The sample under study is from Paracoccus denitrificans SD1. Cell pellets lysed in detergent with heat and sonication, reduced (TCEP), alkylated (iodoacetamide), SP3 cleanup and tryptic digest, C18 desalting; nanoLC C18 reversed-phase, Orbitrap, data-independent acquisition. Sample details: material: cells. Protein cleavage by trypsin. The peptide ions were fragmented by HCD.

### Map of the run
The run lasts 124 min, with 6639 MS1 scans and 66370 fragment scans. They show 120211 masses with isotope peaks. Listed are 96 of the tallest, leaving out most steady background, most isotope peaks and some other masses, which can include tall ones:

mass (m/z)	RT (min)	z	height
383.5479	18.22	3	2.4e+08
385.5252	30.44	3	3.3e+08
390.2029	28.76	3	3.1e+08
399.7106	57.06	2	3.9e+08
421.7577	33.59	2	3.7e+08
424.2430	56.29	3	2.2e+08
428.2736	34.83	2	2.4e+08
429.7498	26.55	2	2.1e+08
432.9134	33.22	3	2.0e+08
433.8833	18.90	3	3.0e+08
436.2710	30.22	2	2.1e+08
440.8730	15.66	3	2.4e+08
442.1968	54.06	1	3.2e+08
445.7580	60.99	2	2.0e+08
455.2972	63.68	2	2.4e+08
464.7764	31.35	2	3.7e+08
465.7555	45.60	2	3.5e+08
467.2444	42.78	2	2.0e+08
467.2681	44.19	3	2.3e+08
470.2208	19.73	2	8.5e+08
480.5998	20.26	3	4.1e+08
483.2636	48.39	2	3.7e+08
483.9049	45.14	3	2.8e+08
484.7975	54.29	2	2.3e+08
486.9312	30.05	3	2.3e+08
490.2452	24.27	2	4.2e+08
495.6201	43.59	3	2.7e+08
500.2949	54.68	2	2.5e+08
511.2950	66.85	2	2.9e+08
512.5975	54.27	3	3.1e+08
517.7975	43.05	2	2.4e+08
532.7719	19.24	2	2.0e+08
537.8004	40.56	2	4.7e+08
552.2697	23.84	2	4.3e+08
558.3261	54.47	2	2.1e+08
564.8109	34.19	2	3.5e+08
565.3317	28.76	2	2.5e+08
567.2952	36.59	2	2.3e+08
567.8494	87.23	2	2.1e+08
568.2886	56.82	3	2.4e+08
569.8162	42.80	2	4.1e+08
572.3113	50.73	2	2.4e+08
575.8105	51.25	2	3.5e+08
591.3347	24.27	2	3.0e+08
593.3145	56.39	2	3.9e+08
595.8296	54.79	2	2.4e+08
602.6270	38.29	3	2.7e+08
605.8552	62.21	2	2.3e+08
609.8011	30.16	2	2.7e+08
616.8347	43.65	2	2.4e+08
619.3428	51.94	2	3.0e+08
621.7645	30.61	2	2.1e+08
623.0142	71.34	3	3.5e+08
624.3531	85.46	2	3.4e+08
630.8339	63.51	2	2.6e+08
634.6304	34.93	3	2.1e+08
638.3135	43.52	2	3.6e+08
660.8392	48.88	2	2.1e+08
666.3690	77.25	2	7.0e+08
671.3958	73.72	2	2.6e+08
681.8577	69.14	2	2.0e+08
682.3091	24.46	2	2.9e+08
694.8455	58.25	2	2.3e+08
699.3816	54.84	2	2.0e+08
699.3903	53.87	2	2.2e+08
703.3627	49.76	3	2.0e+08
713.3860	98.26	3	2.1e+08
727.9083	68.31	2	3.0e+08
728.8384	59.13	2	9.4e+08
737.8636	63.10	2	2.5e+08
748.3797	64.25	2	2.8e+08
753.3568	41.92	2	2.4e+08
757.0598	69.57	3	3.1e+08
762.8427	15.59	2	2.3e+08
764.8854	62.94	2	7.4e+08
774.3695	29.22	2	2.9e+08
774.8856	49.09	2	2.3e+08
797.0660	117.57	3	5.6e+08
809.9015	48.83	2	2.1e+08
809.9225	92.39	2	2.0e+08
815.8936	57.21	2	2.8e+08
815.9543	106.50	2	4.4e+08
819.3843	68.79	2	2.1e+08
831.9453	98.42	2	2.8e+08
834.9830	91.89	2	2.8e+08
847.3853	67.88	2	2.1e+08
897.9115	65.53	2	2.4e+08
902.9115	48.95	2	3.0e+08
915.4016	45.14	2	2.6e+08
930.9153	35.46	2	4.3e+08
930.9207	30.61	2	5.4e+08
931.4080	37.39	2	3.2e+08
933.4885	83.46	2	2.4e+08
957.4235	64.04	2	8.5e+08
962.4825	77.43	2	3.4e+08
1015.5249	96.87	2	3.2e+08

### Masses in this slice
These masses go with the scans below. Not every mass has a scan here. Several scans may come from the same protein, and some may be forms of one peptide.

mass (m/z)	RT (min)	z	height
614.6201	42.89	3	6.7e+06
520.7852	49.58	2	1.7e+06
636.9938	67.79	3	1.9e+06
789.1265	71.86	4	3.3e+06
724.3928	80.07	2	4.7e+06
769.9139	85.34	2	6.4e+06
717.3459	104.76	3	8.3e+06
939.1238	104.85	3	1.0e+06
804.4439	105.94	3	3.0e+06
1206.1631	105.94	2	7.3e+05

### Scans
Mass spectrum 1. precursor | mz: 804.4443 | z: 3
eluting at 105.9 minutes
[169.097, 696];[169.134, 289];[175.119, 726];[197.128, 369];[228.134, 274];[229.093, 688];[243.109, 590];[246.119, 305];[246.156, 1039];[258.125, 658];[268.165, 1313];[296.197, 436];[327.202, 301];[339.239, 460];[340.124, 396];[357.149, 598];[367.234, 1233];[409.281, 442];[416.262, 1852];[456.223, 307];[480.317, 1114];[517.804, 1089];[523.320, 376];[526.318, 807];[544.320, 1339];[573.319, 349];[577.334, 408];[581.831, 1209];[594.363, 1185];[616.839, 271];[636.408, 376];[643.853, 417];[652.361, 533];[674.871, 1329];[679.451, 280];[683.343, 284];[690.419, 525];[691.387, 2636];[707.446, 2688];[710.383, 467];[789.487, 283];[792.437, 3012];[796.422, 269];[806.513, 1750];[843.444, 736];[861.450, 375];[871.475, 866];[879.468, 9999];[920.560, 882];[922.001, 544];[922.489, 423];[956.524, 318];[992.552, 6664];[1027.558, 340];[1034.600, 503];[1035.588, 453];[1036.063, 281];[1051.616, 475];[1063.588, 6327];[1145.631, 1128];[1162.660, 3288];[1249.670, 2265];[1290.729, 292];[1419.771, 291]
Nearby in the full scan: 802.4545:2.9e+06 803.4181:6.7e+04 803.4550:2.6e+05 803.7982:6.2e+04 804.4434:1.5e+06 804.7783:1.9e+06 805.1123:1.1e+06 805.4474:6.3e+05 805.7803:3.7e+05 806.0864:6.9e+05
Peptide call: APVVLNIVNNQWAISTFQGIAR
Match confidence: 0.99
Protein: 2-oxoisovalerate dehydrogenase subunit alpha (Pden_4757, A1BBC4)
Peak assignments: 169.097 b2, 169.134 int PV-CO, 175.119 y1, 197.128 int PV, 228.134 int LN, 229.093 int NN, 243.109 int NQ, 246.156 y2, 258.125 int WA, 268.165 b3, 296.197 int PVV, 327.202 int VLN, 339.239 a4, 357.149 int NNQ, 367.234 b4, 409.281 int PVVL, 416.262 y4, 456.223 int VNNQ, 480.317 b5, 523.320 int PVVLN, 544.320 y5, 577.334 b6-NH3, 594.363 b6, 636.408 int PVVLNI, 679.451 a7, 690.419 b7-NH3, 691.387 y6, 707.446 b7, 789.487 b8-NH3, 792.437 y7, 806.513 b8, 861.450 y8-H2O, 879.468 y8, 920.560 b9, 992.552 y9, 1034.600 b10, 1063.588 y10, 1145.631 b11-NH3, 1162.660 b11, 1249.670 y11, 1419.771 b13

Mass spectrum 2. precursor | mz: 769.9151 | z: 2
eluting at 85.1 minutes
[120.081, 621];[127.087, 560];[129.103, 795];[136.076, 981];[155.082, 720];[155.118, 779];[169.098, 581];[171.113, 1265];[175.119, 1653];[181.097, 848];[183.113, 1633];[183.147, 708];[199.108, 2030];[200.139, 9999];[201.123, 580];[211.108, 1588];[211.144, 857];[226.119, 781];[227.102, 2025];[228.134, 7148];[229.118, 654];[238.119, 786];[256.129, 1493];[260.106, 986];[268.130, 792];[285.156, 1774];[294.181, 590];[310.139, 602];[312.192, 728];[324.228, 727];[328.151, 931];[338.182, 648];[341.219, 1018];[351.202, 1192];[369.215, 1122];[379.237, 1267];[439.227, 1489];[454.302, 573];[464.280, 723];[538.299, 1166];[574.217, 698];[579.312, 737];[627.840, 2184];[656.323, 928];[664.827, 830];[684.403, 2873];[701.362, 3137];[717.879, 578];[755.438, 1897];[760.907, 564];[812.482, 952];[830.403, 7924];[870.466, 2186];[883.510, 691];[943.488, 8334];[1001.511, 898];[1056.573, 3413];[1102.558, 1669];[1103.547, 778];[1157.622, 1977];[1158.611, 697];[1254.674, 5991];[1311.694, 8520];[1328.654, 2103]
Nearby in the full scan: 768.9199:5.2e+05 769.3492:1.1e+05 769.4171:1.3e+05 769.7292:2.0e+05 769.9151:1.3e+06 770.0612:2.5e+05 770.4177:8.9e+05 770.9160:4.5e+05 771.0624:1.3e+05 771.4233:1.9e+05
Peptide call: NLGPTLIEYVTYR
Match confidence: 0.99
Protein: 2-oxoisovalerate dehydrogenase subunit alpha (Pden_4757, A1BBC4)
Peak assignments: 127.087 int GP-CO, 136.076 imm(Y), 155.082 int GP, 171.113 int LG, 175.119 y1, 181.097 int PT-H2O, 183.113 int VT-H2O, 199.108 int PT, 200.139 a2, 201.123 int VT, 211.108 b2-NH3, 228.134 b2, 238.119 int GPT-H2O, 256.129 int GPT, 268.130 b3-NH3, 285.156 b3, 294.181 int PTL-H2O, 312.192 int PTL, 338.182 y2, 369.215 int LGPT, 439.227 y3, 538.299 y4, 579.312 y9^2+, 627.840 y10^2+, 701.362 y5, 760.907 parent-H2O^2+, 830.403 y6, 943.488 y7, 1056.573 y8, 1157.622 y9, 1254.674 y10, 1311.694 y11

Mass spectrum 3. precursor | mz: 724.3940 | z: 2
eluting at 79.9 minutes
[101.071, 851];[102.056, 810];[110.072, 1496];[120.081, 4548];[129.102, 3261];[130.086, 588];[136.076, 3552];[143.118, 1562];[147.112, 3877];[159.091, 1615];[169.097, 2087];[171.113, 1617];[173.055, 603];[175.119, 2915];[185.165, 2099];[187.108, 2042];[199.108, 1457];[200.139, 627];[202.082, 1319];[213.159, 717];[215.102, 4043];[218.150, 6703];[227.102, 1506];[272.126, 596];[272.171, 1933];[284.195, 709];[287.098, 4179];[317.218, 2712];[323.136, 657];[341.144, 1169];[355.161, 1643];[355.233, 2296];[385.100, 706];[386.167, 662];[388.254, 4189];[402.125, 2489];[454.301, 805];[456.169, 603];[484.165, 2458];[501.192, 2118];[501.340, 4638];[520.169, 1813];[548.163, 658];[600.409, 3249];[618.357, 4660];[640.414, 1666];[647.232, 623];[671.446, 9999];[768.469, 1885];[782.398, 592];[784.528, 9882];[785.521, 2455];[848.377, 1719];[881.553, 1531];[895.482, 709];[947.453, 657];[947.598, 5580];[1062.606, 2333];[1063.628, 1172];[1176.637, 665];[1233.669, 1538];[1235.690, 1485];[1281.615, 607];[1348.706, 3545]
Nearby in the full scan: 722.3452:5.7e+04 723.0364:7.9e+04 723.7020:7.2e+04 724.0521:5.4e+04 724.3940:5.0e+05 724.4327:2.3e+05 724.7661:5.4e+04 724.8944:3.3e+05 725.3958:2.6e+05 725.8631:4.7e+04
Peptide call: VDGNDYLAVLAVAK
Match confidence: 0.99
Protein: 2-oxoisovalerate dehydrogenase subunit alpha (Pden_4757, A1BBC4)
Peak assignments: 129.102 y1-H2O, 130.086 y1-NH3, 136.076 imm(Y), 143.118 int AV-CO, 147.112 y1, 171.113 int AV, 173.055 int DG, 185.165 int VL-CO, 187.108 a2, 200.139 y2-H2O, 213.159 int VL, 215.102 b2, 218.150 y2, 272.126 b3, 284.195 int LAV, 287.098 int DGN, 317.218 y3, 355.233 int AVLA, 386.167 b4, 388.254 y4, 402.125 int DGND, 484.165 b5-NH3, 501.192 b5, 501.340 y5, 600.409 y6, 647.232 b6-NH3, 671.446 y7, 784.528 y8, 848.377 b8, 947.453 b9, 947.598 y9, 1062.606 y10, 1233.669 y12, 1348.706 y13

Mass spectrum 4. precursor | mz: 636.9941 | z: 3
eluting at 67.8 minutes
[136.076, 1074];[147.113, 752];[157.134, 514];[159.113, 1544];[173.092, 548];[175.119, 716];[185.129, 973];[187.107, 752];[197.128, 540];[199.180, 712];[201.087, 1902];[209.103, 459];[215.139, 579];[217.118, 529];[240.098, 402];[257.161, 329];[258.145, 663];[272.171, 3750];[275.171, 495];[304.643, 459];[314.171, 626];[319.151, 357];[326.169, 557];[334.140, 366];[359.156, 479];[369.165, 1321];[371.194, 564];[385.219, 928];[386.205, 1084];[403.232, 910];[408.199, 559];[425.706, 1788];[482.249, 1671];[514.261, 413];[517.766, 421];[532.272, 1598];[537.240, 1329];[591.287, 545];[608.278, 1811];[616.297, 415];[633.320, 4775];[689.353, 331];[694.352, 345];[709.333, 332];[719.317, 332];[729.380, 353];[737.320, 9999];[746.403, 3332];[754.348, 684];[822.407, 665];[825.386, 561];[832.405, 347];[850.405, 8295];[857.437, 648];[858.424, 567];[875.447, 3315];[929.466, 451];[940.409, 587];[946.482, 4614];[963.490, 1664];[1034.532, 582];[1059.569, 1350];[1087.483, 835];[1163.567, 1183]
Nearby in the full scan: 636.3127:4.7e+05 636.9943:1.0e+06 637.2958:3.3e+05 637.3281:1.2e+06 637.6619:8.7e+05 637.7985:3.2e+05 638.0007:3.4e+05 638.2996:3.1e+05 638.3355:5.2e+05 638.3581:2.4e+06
Peptide call: HAQAEAEILAEITEQQK
Match confidence: 0.99
Protein: 2-oxoisovalerate dehydrogenase subunit alpha (Pden_4757, A1BBC4)
Peak assignments: 147.113 y1, 157.134 int LA-CO, 173.092 int AE-CO, 185.129 int LA, 197.128 int IT-H2O, 201.087 int AE, 209.103 b2, 215.139 int IT, 257.161 y2-H2O, 258.145 y2-NH3, 275.171 y2, 304.643 b6^2+, 314.171 int AEI, 319.151 b3-H2O, 359.156 int TEQ, 369.165 b7^2+, 385.219 y3-H2O, 386.205 y3-NH3, 403.232 y3, 408.199 b4, 425.706 b8^2+, 482.249 b9^2+, 514.261 y4-H2O, 517.766 b10^2+, 532.272 y4, 537.240 b5, 608.278 b6, 616.297 y5-NH3, 633.320 y5, 689.353 b13^2+, 719.317 b7-H2O, 729.380 y6-NH3, 737.320 b7, 746.403 y6, 822.407 a8, 850.405 b8, 857.437 y7-H2O, 858.424 y7-NH3, 875.447 y7, 946.482 y8, 963.490 b9, 1034.532 b10, 1059.569 y9, 1163.567 b11
Likely co-fragmented peptide: SVFDAYFGDPR, charge 2, m/z 637.30; its peaks: 175.119 y1, 187.107 b2, 272.171 y2, 591.287 y5, 754.348 y6, 825.386 y7, 940.409 y8, 1087.483 y9

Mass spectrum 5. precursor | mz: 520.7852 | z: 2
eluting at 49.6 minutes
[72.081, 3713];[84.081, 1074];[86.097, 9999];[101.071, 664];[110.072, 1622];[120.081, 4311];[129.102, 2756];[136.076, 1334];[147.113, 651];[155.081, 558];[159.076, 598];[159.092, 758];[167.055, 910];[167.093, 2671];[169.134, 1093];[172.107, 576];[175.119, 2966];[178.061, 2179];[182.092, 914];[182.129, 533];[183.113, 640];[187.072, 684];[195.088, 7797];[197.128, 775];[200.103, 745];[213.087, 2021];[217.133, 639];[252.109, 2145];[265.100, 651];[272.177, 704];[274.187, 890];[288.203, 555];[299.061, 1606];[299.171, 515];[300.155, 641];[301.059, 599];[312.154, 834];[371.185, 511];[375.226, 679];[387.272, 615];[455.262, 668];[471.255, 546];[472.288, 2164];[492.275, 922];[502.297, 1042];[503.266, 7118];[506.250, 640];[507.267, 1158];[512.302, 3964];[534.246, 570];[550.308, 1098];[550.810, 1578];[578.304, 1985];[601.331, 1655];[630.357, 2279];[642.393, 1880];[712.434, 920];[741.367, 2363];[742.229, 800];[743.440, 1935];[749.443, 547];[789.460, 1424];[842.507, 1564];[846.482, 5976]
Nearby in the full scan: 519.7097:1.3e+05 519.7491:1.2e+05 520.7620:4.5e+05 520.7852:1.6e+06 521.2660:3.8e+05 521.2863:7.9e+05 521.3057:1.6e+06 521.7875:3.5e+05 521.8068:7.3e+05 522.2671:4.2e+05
Peptide call: GHGFGIPSLR
Match confidence: 0.99
Protein: 2-oxoisovalerate dehydrogenase subunit alpha (Pden_4757, A1BBC4)
Peak assignments: 86.097 imm(L/I), 110.072 imm(H), 120.081 imm(F), 167.093 a2, 175.119 y1, 195.088 b2, 252.109 b3, 288.203 y2, 455.262 y4-NH3, 472.288 y4, 492.275 y9^2+, 642.393 y6, 789.460 y7, 846.482 y8
Likely co-fragmented peptide: QAVIQDLVR, charge 2, m/z 521.30; its peaks: 200.103 b2, 274.187 y2, 299.171 b3, 387.272 y3, 502.297 y4, 630.357 y5, 743.440 y6, 842.507 y7

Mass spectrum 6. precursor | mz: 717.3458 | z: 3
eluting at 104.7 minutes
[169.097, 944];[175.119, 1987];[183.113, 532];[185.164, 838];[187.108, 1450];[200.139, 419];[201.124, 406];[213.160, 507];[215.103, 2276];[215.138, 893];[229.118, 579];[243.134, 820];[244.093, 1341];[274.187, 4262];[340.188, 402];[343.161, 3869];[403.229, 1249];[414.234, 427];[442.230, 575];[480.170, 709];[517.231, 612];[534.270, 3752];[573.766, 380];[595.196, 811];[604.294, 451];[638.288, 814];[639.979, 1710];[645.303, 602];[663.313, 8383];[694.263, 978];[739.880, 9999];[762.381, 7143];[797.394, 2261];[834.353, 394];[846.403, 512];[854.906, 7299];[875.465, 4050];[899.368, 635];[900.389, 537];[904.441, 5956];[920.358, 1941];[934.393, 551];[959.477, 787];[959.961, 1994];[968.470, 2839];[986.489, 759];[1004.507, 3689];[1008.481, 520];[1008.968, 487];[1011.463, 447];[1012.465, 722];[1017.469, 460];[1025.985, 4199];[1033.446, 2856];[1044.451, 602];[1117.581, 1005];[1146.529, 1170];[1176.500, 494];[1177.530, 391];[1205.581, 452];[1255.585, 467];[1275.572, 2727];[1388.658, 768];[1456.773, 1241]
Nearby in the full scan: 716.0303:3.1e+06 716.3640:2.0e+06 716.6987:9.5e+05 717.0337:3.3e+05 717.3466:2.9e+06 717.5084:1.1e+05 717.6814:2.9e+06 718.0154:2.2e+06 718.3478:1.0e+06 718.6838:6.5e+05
Peptide call: none found

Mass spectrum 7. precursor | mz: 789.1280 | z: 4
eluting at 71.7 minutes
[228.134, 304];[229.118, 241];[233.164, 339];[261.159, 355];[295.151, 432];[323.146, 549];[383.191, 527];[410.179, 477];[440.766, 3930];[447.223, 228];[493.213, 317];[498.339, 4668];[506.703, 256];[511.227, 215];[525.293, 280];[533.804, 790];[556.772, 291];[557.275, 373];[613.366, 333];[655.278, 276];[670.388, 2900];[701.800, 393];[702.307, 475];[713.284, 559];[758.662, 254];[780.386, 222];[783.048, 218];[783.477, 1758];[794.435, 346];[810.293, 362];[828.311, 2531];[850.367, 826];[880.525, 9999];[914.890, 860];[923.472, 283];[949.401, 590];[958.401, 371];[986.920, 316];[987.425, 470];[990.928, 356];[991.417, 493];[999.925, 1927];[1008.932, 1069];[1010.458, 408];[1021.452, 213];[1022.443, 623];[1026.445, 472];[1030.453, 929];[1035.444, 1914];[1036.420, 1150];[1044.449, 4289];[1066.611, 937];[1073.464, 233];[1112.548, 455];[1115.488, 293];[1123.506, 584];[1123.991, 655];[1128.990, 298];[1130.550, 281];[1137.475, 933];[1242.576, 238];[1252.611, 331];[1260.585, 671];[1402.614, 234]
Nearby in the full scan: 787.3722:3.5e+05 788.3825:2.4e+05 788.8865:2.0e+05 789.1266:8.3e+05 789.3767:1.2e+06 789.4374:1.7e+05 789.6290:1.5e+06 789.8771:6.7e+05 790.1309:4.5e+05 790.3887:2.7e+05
Peptide call: AGGHSTSDDPSAYRPAEESTAWPLGDPILR
Match confidence: 0.99
Protein: 2-oxoisovalerate dehydrogenase subunit alpha (Pden_4757, A1BBC4)
Peak assignments: 295.151 a4, 323.146 b4, 383.191 int PLGD, 410.179 b5, 440.766 y8^2+, 493.213 b6-H2O, 498.339 y4, 506.703 b11^2+, 511.227 b6, 525.293 y9-NH3^2+, 533.804 y9^2+, 613.366 y5, 670.388 y6, 701.800 b14^2+, 702.307 b14^2+ isotope, 713.284 b8, 758.662 b22^3+, 783.477 y7, 810.293 b9-H2O, 828.311 b9, 850.367 b17^2+, 880.525 y8, 914.890 b18^2+, 949.401 b19-H2O^2+, 958.401 b19^2+, 999.925 b20-H2O^2+, 1008.932 b20^2+, 1035.444 b21-H2O^2+, 1044.449 b21^2+, 1066.611 y9

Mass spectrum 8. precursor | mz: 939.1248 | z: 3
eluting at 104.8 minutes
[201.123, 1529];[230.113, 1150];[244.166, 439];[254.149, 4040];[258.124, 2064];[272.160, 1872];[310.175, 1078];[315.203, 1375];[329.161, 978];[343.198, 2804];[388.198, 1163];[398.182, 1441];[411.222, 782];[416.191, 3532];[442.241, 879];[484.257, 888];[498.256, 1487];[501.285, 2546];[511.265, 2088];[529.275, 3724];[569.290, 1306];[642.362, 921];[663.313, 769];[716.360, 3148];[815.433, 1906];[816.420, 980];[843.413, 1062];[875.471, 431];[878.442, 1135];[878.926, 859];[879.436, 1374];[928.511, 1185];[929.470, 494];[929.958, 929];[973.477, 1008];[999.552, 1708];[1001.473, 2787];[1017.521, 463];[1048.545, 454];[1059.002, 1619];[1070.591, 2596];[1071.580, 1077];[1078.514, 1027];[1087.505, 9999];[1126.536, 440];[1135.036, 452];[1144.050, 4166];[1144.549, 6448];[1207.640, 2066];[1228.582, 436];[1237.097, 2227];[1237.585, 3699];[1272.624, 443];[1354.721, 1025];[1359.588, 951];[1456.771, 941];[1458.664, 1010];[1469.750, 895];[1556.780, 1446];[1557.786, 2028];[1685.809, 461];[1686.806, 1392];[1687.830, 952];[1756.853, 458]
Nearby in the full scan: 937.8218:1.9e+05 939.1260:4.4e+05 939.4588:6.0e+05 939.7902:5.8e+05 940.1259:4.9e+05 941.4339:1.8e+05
Peptide call: ISAAWIGDGSTAESDFHAALVFASTYK
Match confidence: 0.99
Protein: 2-oxoisovalerate dehydrogenase subunit alpha (Pden_4757, A1BBC4)
Peak assignments: 201.123 b2, 230.113 int SAA, 244.166 a3, 254.149 b3-H2O, 258.124 int AW, 272.160 b3, 310.175 y2, 315.203 a4, 329.161 int AAW, 343.198 b4, 411.222 y3, 416.191 int SAAW, 498.256 y4, 501.285 a5, 511.265 b5-H2O, 529.275 b5, 569.290 y5, 642.362 b6, 716.360 y6, 815.433 y7, 843.413 y15^2+, 878.926 y16^2+, 928.511 y8, 929.470 y17^2+, 999.552 y9, 1001.473 y19^2+, 1059.002 y20^2+, 1070.591 y10, 1078.514 y21-H2O^2+, 1087.505 y21^2+, 1135.036 y22-H2O^2+, 1144.050 y22^2+, 1144.549 y22^2+ isotope, 1207.640 y11, 1228.582 y23-NH3^2+, 1237.097 y23^2+, 1272.624 y24^2+, 1354.721 y12, 1469.750 y13, 1556.780 y14, 1557.786 y14 isotope, 1685.809 y15, 1756.853 y16

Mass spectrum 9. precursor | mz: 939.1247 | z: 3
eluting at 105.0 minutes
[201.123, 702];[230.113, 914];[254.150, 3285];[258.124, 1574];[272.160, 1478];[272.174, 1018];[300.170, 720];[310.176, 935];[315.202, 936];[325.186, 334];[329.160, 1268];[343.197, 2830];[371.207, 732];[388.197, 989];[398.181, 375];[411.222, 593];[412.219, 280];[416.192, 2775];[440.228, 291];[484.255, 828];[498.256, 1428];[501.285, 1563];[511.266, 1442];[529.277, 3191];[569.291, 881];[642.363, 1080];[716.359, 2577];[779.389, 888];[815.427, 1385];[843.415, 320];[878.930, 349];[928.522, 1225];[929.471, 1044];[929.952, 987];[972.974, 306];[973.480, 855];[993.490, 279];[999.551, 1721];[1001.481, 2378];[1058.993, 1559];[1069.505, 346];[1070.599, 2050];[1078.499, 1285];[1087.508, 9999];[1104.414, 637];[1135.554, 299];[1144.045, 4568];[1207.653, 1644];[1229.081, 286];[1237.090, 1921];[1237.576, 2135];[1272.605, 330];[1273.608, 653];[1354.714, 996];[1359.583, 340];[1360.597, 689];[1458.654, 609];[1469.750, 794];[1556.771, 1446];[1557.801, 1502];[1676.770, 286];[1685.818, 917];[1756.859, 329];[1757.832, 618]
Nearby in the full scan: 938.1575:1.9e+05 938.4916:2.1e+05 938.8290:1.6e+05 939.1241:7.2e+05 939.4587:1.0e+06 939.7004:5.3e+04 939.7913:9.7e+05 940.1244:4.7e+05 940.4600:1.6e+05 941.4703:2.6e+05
The same precursor as scan 8 and at about the same time. Recurring here: that scan's y16, y16^2+, y19^2+, y20^2+, y21^2+, y22^2+, y23^2+ and y24^2+.
Peptide call: ISAAWIGDGSTAESDFHAALVFASTYK
Match confidence: 0.99
Protein: 2-oxoisovalerate dehydrogenase subunit alpha (Pden_4757, A1BBC4)
Peak assignments: 201.123 b2, 230.113 int SAA, 254.150 b3-H2O, 258.124 int AW, 272.160 b3, 272.174 int WI-CO, 300.170 int WI, 310.176 y2, 315.202 a4, 325.186 b4-H2O, 329.160 int AAW, 343.197 b4, 371.207 int AWI, 411.222 y3, 416.192 int SAAW, 498.256 y4, 501.285 a5, 511.266 b5-H2O, 529.277 b5, 569.291 y5, 642.363 b6, 716.359 y6, 815.427 y7, 843.415 y15^2+, 878.930 y16^2+, 928.522 y8, 972.974 y18^2+, 999.551 y9, 1001.481 y19^2+, 1058.993 y20^2+, 1070.599 y10, 1078.499 y21-H2O^2+, 1087.508 y21^2+, 1144.045 y22^2+, 1207.653 y11, 1237.090 y23^2+, 1272.605 y24^2+, 1354.714 y12, 1469.750 y13, 1556.771 y14, 1685.818 y15, 1756.859 y16

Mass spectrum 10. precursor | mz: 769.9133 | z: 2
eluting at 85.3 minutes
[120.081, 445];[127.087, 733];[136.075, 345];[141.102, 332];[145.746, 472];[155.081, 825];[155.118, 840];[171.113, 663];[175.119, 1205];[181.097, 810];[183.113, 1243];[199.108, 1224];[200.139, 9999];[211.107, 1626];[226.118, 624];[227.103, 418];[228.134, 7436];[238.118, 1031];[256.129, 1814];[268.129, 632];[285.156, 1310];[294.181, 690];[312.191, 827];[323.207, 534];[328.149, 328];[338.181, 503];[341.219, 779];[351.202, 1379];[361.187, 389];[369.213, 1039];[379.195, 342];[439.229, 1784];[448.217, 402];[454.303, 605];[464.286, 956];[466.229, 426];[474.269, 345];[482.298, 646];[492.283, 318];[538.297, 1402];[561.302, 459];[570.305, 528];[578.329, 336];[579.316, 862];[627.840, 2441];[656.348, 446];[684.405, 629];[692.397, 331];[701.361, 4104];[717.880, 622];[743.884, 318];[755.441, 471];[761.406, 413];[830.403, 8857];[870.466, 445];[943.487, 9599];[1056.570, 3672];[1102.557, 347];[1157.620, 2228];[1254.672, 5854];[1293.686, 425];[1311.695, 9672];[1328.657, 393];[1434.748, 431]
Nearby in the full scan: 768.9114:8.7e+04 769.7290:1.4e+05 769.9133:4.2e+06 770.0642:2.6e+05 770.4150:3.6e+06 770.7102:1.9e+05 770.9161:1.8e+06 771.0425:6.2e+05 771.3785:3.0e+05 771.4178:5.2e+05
Same precursor as scan 2 and at about the same time. Shared peaks include scan 2's y6, y7, y8, y9, y9^2+, y10, y10^2+ and y11.
Peptide call: NLGPTLIEYVTYR
Match confidence: 0.99
Protein: 2-oxoisovalerate dehydrogenase subunit alpha (Pden_4757, A1BBC4)
Peak assignments: 127.087 int GP-CO, 136.075 imm(Y), 155.081 int GP, 171.113 int LG, 175.119 y1, 181.097 int PT-H2O, 199.108 int PT, 200.139 a2, 211.107 b2-NH3, 228.134 b2, 238.118 int GPT-H2O, 256.129 int GPT, 268.129 b3-NH3, 285.156 b3, 294.181 int PTL-H2O, 312.191 int PTL, 338.181 y2, 369.213 int LGPT, 439.229 y3, 466.229 b5-NH3, 538.297 y4, 570.305 y9-H2O^2+, 578.329 b6-H2O, 579.316 y9^2+, 627.840 y10^2+, 656.348 y11^2+, 692.397 b7-NH3, 701.361 y5, 761.406 parent-NH3^2+, 830.403 y6, 943.487 y7, 1056.570 y8, 1157.620 y9, 1254.672 y10, 1293.686 y11-H2O, 1311.695 y11

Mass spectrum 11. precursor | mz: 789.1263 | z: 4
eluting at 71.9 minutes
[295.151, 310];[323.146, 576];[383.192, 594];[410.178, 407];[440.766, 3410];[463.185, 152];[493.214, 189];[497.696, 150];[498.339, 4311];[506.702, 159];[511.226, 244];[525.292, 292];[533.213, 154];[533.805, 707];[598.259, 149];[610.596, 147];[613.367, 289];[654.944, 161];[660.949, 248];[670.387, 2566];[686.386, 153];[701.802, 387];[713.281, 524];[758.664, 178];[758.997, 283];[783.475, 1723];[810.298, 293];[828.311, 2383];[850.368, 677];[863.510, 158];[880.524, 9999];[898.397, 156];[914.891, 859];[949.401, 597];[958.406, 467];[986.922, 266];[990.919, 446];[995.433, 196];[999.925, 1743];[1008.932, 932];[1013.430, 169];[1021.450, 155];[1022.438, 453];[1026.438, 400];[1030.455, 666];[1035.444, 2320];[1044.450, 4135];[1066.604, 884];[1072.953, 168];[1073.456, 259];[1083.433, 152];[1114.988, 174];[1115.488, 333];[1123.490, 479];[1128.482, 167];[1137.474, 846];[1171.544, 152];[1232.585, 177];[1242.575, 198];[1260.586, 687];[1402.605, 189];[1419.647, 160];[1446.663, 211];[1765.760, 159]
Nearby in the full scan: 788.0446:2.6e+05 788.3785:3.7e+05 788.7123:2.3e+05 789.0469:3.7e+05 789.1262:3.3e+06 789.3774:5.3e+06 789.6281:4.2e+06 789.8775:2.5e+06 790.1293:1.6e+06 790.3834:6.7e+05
The same precursor as scan 7 and at about the same time. Recurring here: scan 7's y4, y5, y6, y7, y8, y8^2+, y9 and y9^2+.
Peptide call: AGGHSTSDDPSAYRPAEESTAWPLGDPILR
Match confidence: 0.99
Protein: 2-oxoisovalerate dehydrogenase subunit alpha (Pden_4757, A1BBC4)
Peak assignments: 295.151 a4, 323.146 b4, 383.192 int PLGD, 410.178 b5, 440.766 y8^2+, 463.185 b10^2+, 493.214 b6-H2O, 497.696 b11-H2O^2+, 498.339 y4, 506.702 b11^2+, 511.226 b6, 525.292 y9-NH3^2+, 533.213 b12-H2O^2+, 533.805 y9^2+, 598.259 b7, 613.367 y5, 670.387 y6, 701.802 b14^2+, 713.281 b8, 758.664 b22^3+, 758.997 b22^3+ isotope, 783.475 y7, 810.298 b9-H2O, 828.311 b9, 850.368 b17^2+, 880.524 y8, 914.891 b18^2+, 949.401 b19-H2O^2+, 958.406 b19^2+, 999.925 b20-H2O^2+, 1008.932 b20^2+, 1035.444 b21-H2O^2+, 1044.450 b21^2+, 1066.604 y9, 1083.433 b12, 1128.482 b22-H2O^2+, 1402.605 b14

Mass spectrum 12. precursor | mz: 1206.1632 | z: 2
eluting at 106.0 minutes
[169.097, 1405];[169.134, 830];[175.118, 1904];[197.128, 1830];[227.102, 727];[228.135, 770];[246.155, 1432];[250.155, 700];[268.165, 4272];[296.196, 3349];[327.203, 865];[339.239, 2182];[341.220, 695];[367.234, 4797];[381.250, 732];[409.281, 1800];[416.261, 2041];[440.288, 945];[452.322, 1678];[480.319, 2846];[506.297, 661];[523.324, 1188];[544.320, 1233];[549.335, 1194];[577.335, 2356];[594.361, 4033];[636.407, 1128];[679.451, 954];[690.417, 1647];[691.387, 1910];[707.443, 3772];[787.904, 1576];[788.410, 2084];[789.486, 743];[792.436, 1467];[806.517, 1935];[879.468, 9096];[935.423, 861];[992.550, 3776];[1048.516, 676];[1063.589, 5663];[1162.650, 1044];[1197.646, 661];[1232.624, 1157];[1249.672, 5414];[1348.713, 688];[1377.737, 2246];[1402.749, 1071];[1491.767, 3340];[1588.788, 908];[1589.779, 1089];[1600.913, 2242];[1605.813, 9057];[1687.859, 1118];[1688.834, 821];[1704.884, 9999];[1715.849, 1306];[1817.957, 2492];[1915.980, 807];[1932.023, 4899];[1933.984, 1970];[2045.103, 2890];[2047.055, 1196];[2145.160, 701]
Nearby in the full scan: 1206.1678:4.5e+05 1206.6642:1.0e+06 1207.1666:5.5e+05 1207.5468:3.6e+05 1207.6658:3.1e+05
Same neutral mass as scan 1, in a different charge state and at about the same time. Shared peaks include scan 1's y4, y5, y6, y7, y8, y9, y10 and y11.
Peptide call: APVVLNIVNNQWAISTFQGIAR
Match confidence: 0.99
Protein: 2-oxoisovalerate dehydrogenase subunit alpha (Pden_4757, A1BBC4)
Peak assignments: 169.097 b2, 169.134 int PV-CO, 175.118 y1, 197.128 int PV, 228.135 int LN, 246.155 y2, 250.155 b3-H2O, 268.165 b3, 296.196 int PVV, 327.203 int VLN, 339.239 a4, 341.220 int LNI, 367.234 b4, 409.281 int PVVL, 416.261 y4, 440.288 int VLNI, 452.322 a5, 480.319 b5, 523.324 int PVVLN, 544.320 y5, 577.335 b6-NH3, 594.361 b6, 636.407 int PVVLNI, 679.451 a7, 690.417 b7-NH3, 691.387 y6, 707.443 b7, 789.486 b8-NH3, 792.436 y7, 806.517 b8, 879.468 y8, 992.550 y9, 1063.589 y10, 1162.650 b11, 1197.646 parent-NH3^2+, 1249.672 y11, 1377.737 y12, 1402.749 b13-NH3, 1491.767 y13, 1588.788 y14-NH3, 1589.779 y14-NH3 isotope, 1605.813 y14, 1687.859 y15-NH3, 1704.884 y15, 1817.957 y16, 1932.023 y17, 2045.103 y18

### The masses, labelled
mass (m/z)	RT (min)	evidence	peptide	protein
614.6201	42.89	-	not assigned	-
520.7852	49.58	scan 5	GHGFGIPSLR	2-oxoisovalerate dehydrogenase subunit alpha (A1BBC4)
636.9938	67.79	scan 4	HAQAEAEILAEITEQQK	2-oxoisovalerate dehydrogenase subunit alpha (A1BBC4)
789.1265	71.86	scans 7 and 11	AGGHSTSDDPSAYRPAEESTAWPLGDPILR	2-oxoisovalerate dehydrogenase subunit alpha (A1BBC4)
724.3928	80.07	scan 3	VDGNDYLAVLAVAK	2-oxoisovalerate dehydrogenase subunit alpha (A1BBC4)
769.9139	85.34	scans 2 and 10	NLGPTLIEYVTYR	2-oxoisovalerate dehydrogenase subunit alpha (A1BBC4)
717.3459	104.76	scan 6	not assigned	-
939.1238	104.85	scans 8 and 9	ISAAWIGDGSTAESDFHAALVFASTYK	2-oxoisovalerate dehydrogenase subunit alpha (A1BBC4)
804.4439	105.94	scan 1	APVVLNIVNNQWAISTFQGIAR	2-oxoisovalerate dehydrogenase subunit alpha (A1BBC4)
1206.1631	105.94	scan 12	APVVLNIVNNQWAISTFQGIAR	2-oxoisovalerate dehydrogenase subunit alpha (A1BBC4)

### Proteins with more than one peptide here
- Scans 1, 2, 3, 4, 5, 7, 8, 9, 10, 11 and 12: 7 peptides of 2-oxoisovalerate dehydrogenase subunit alpha (Pden_4757, A1BBC4). These scans cover residues 213-261, 271-294, 303-345 and 361-377 of its 417 residues.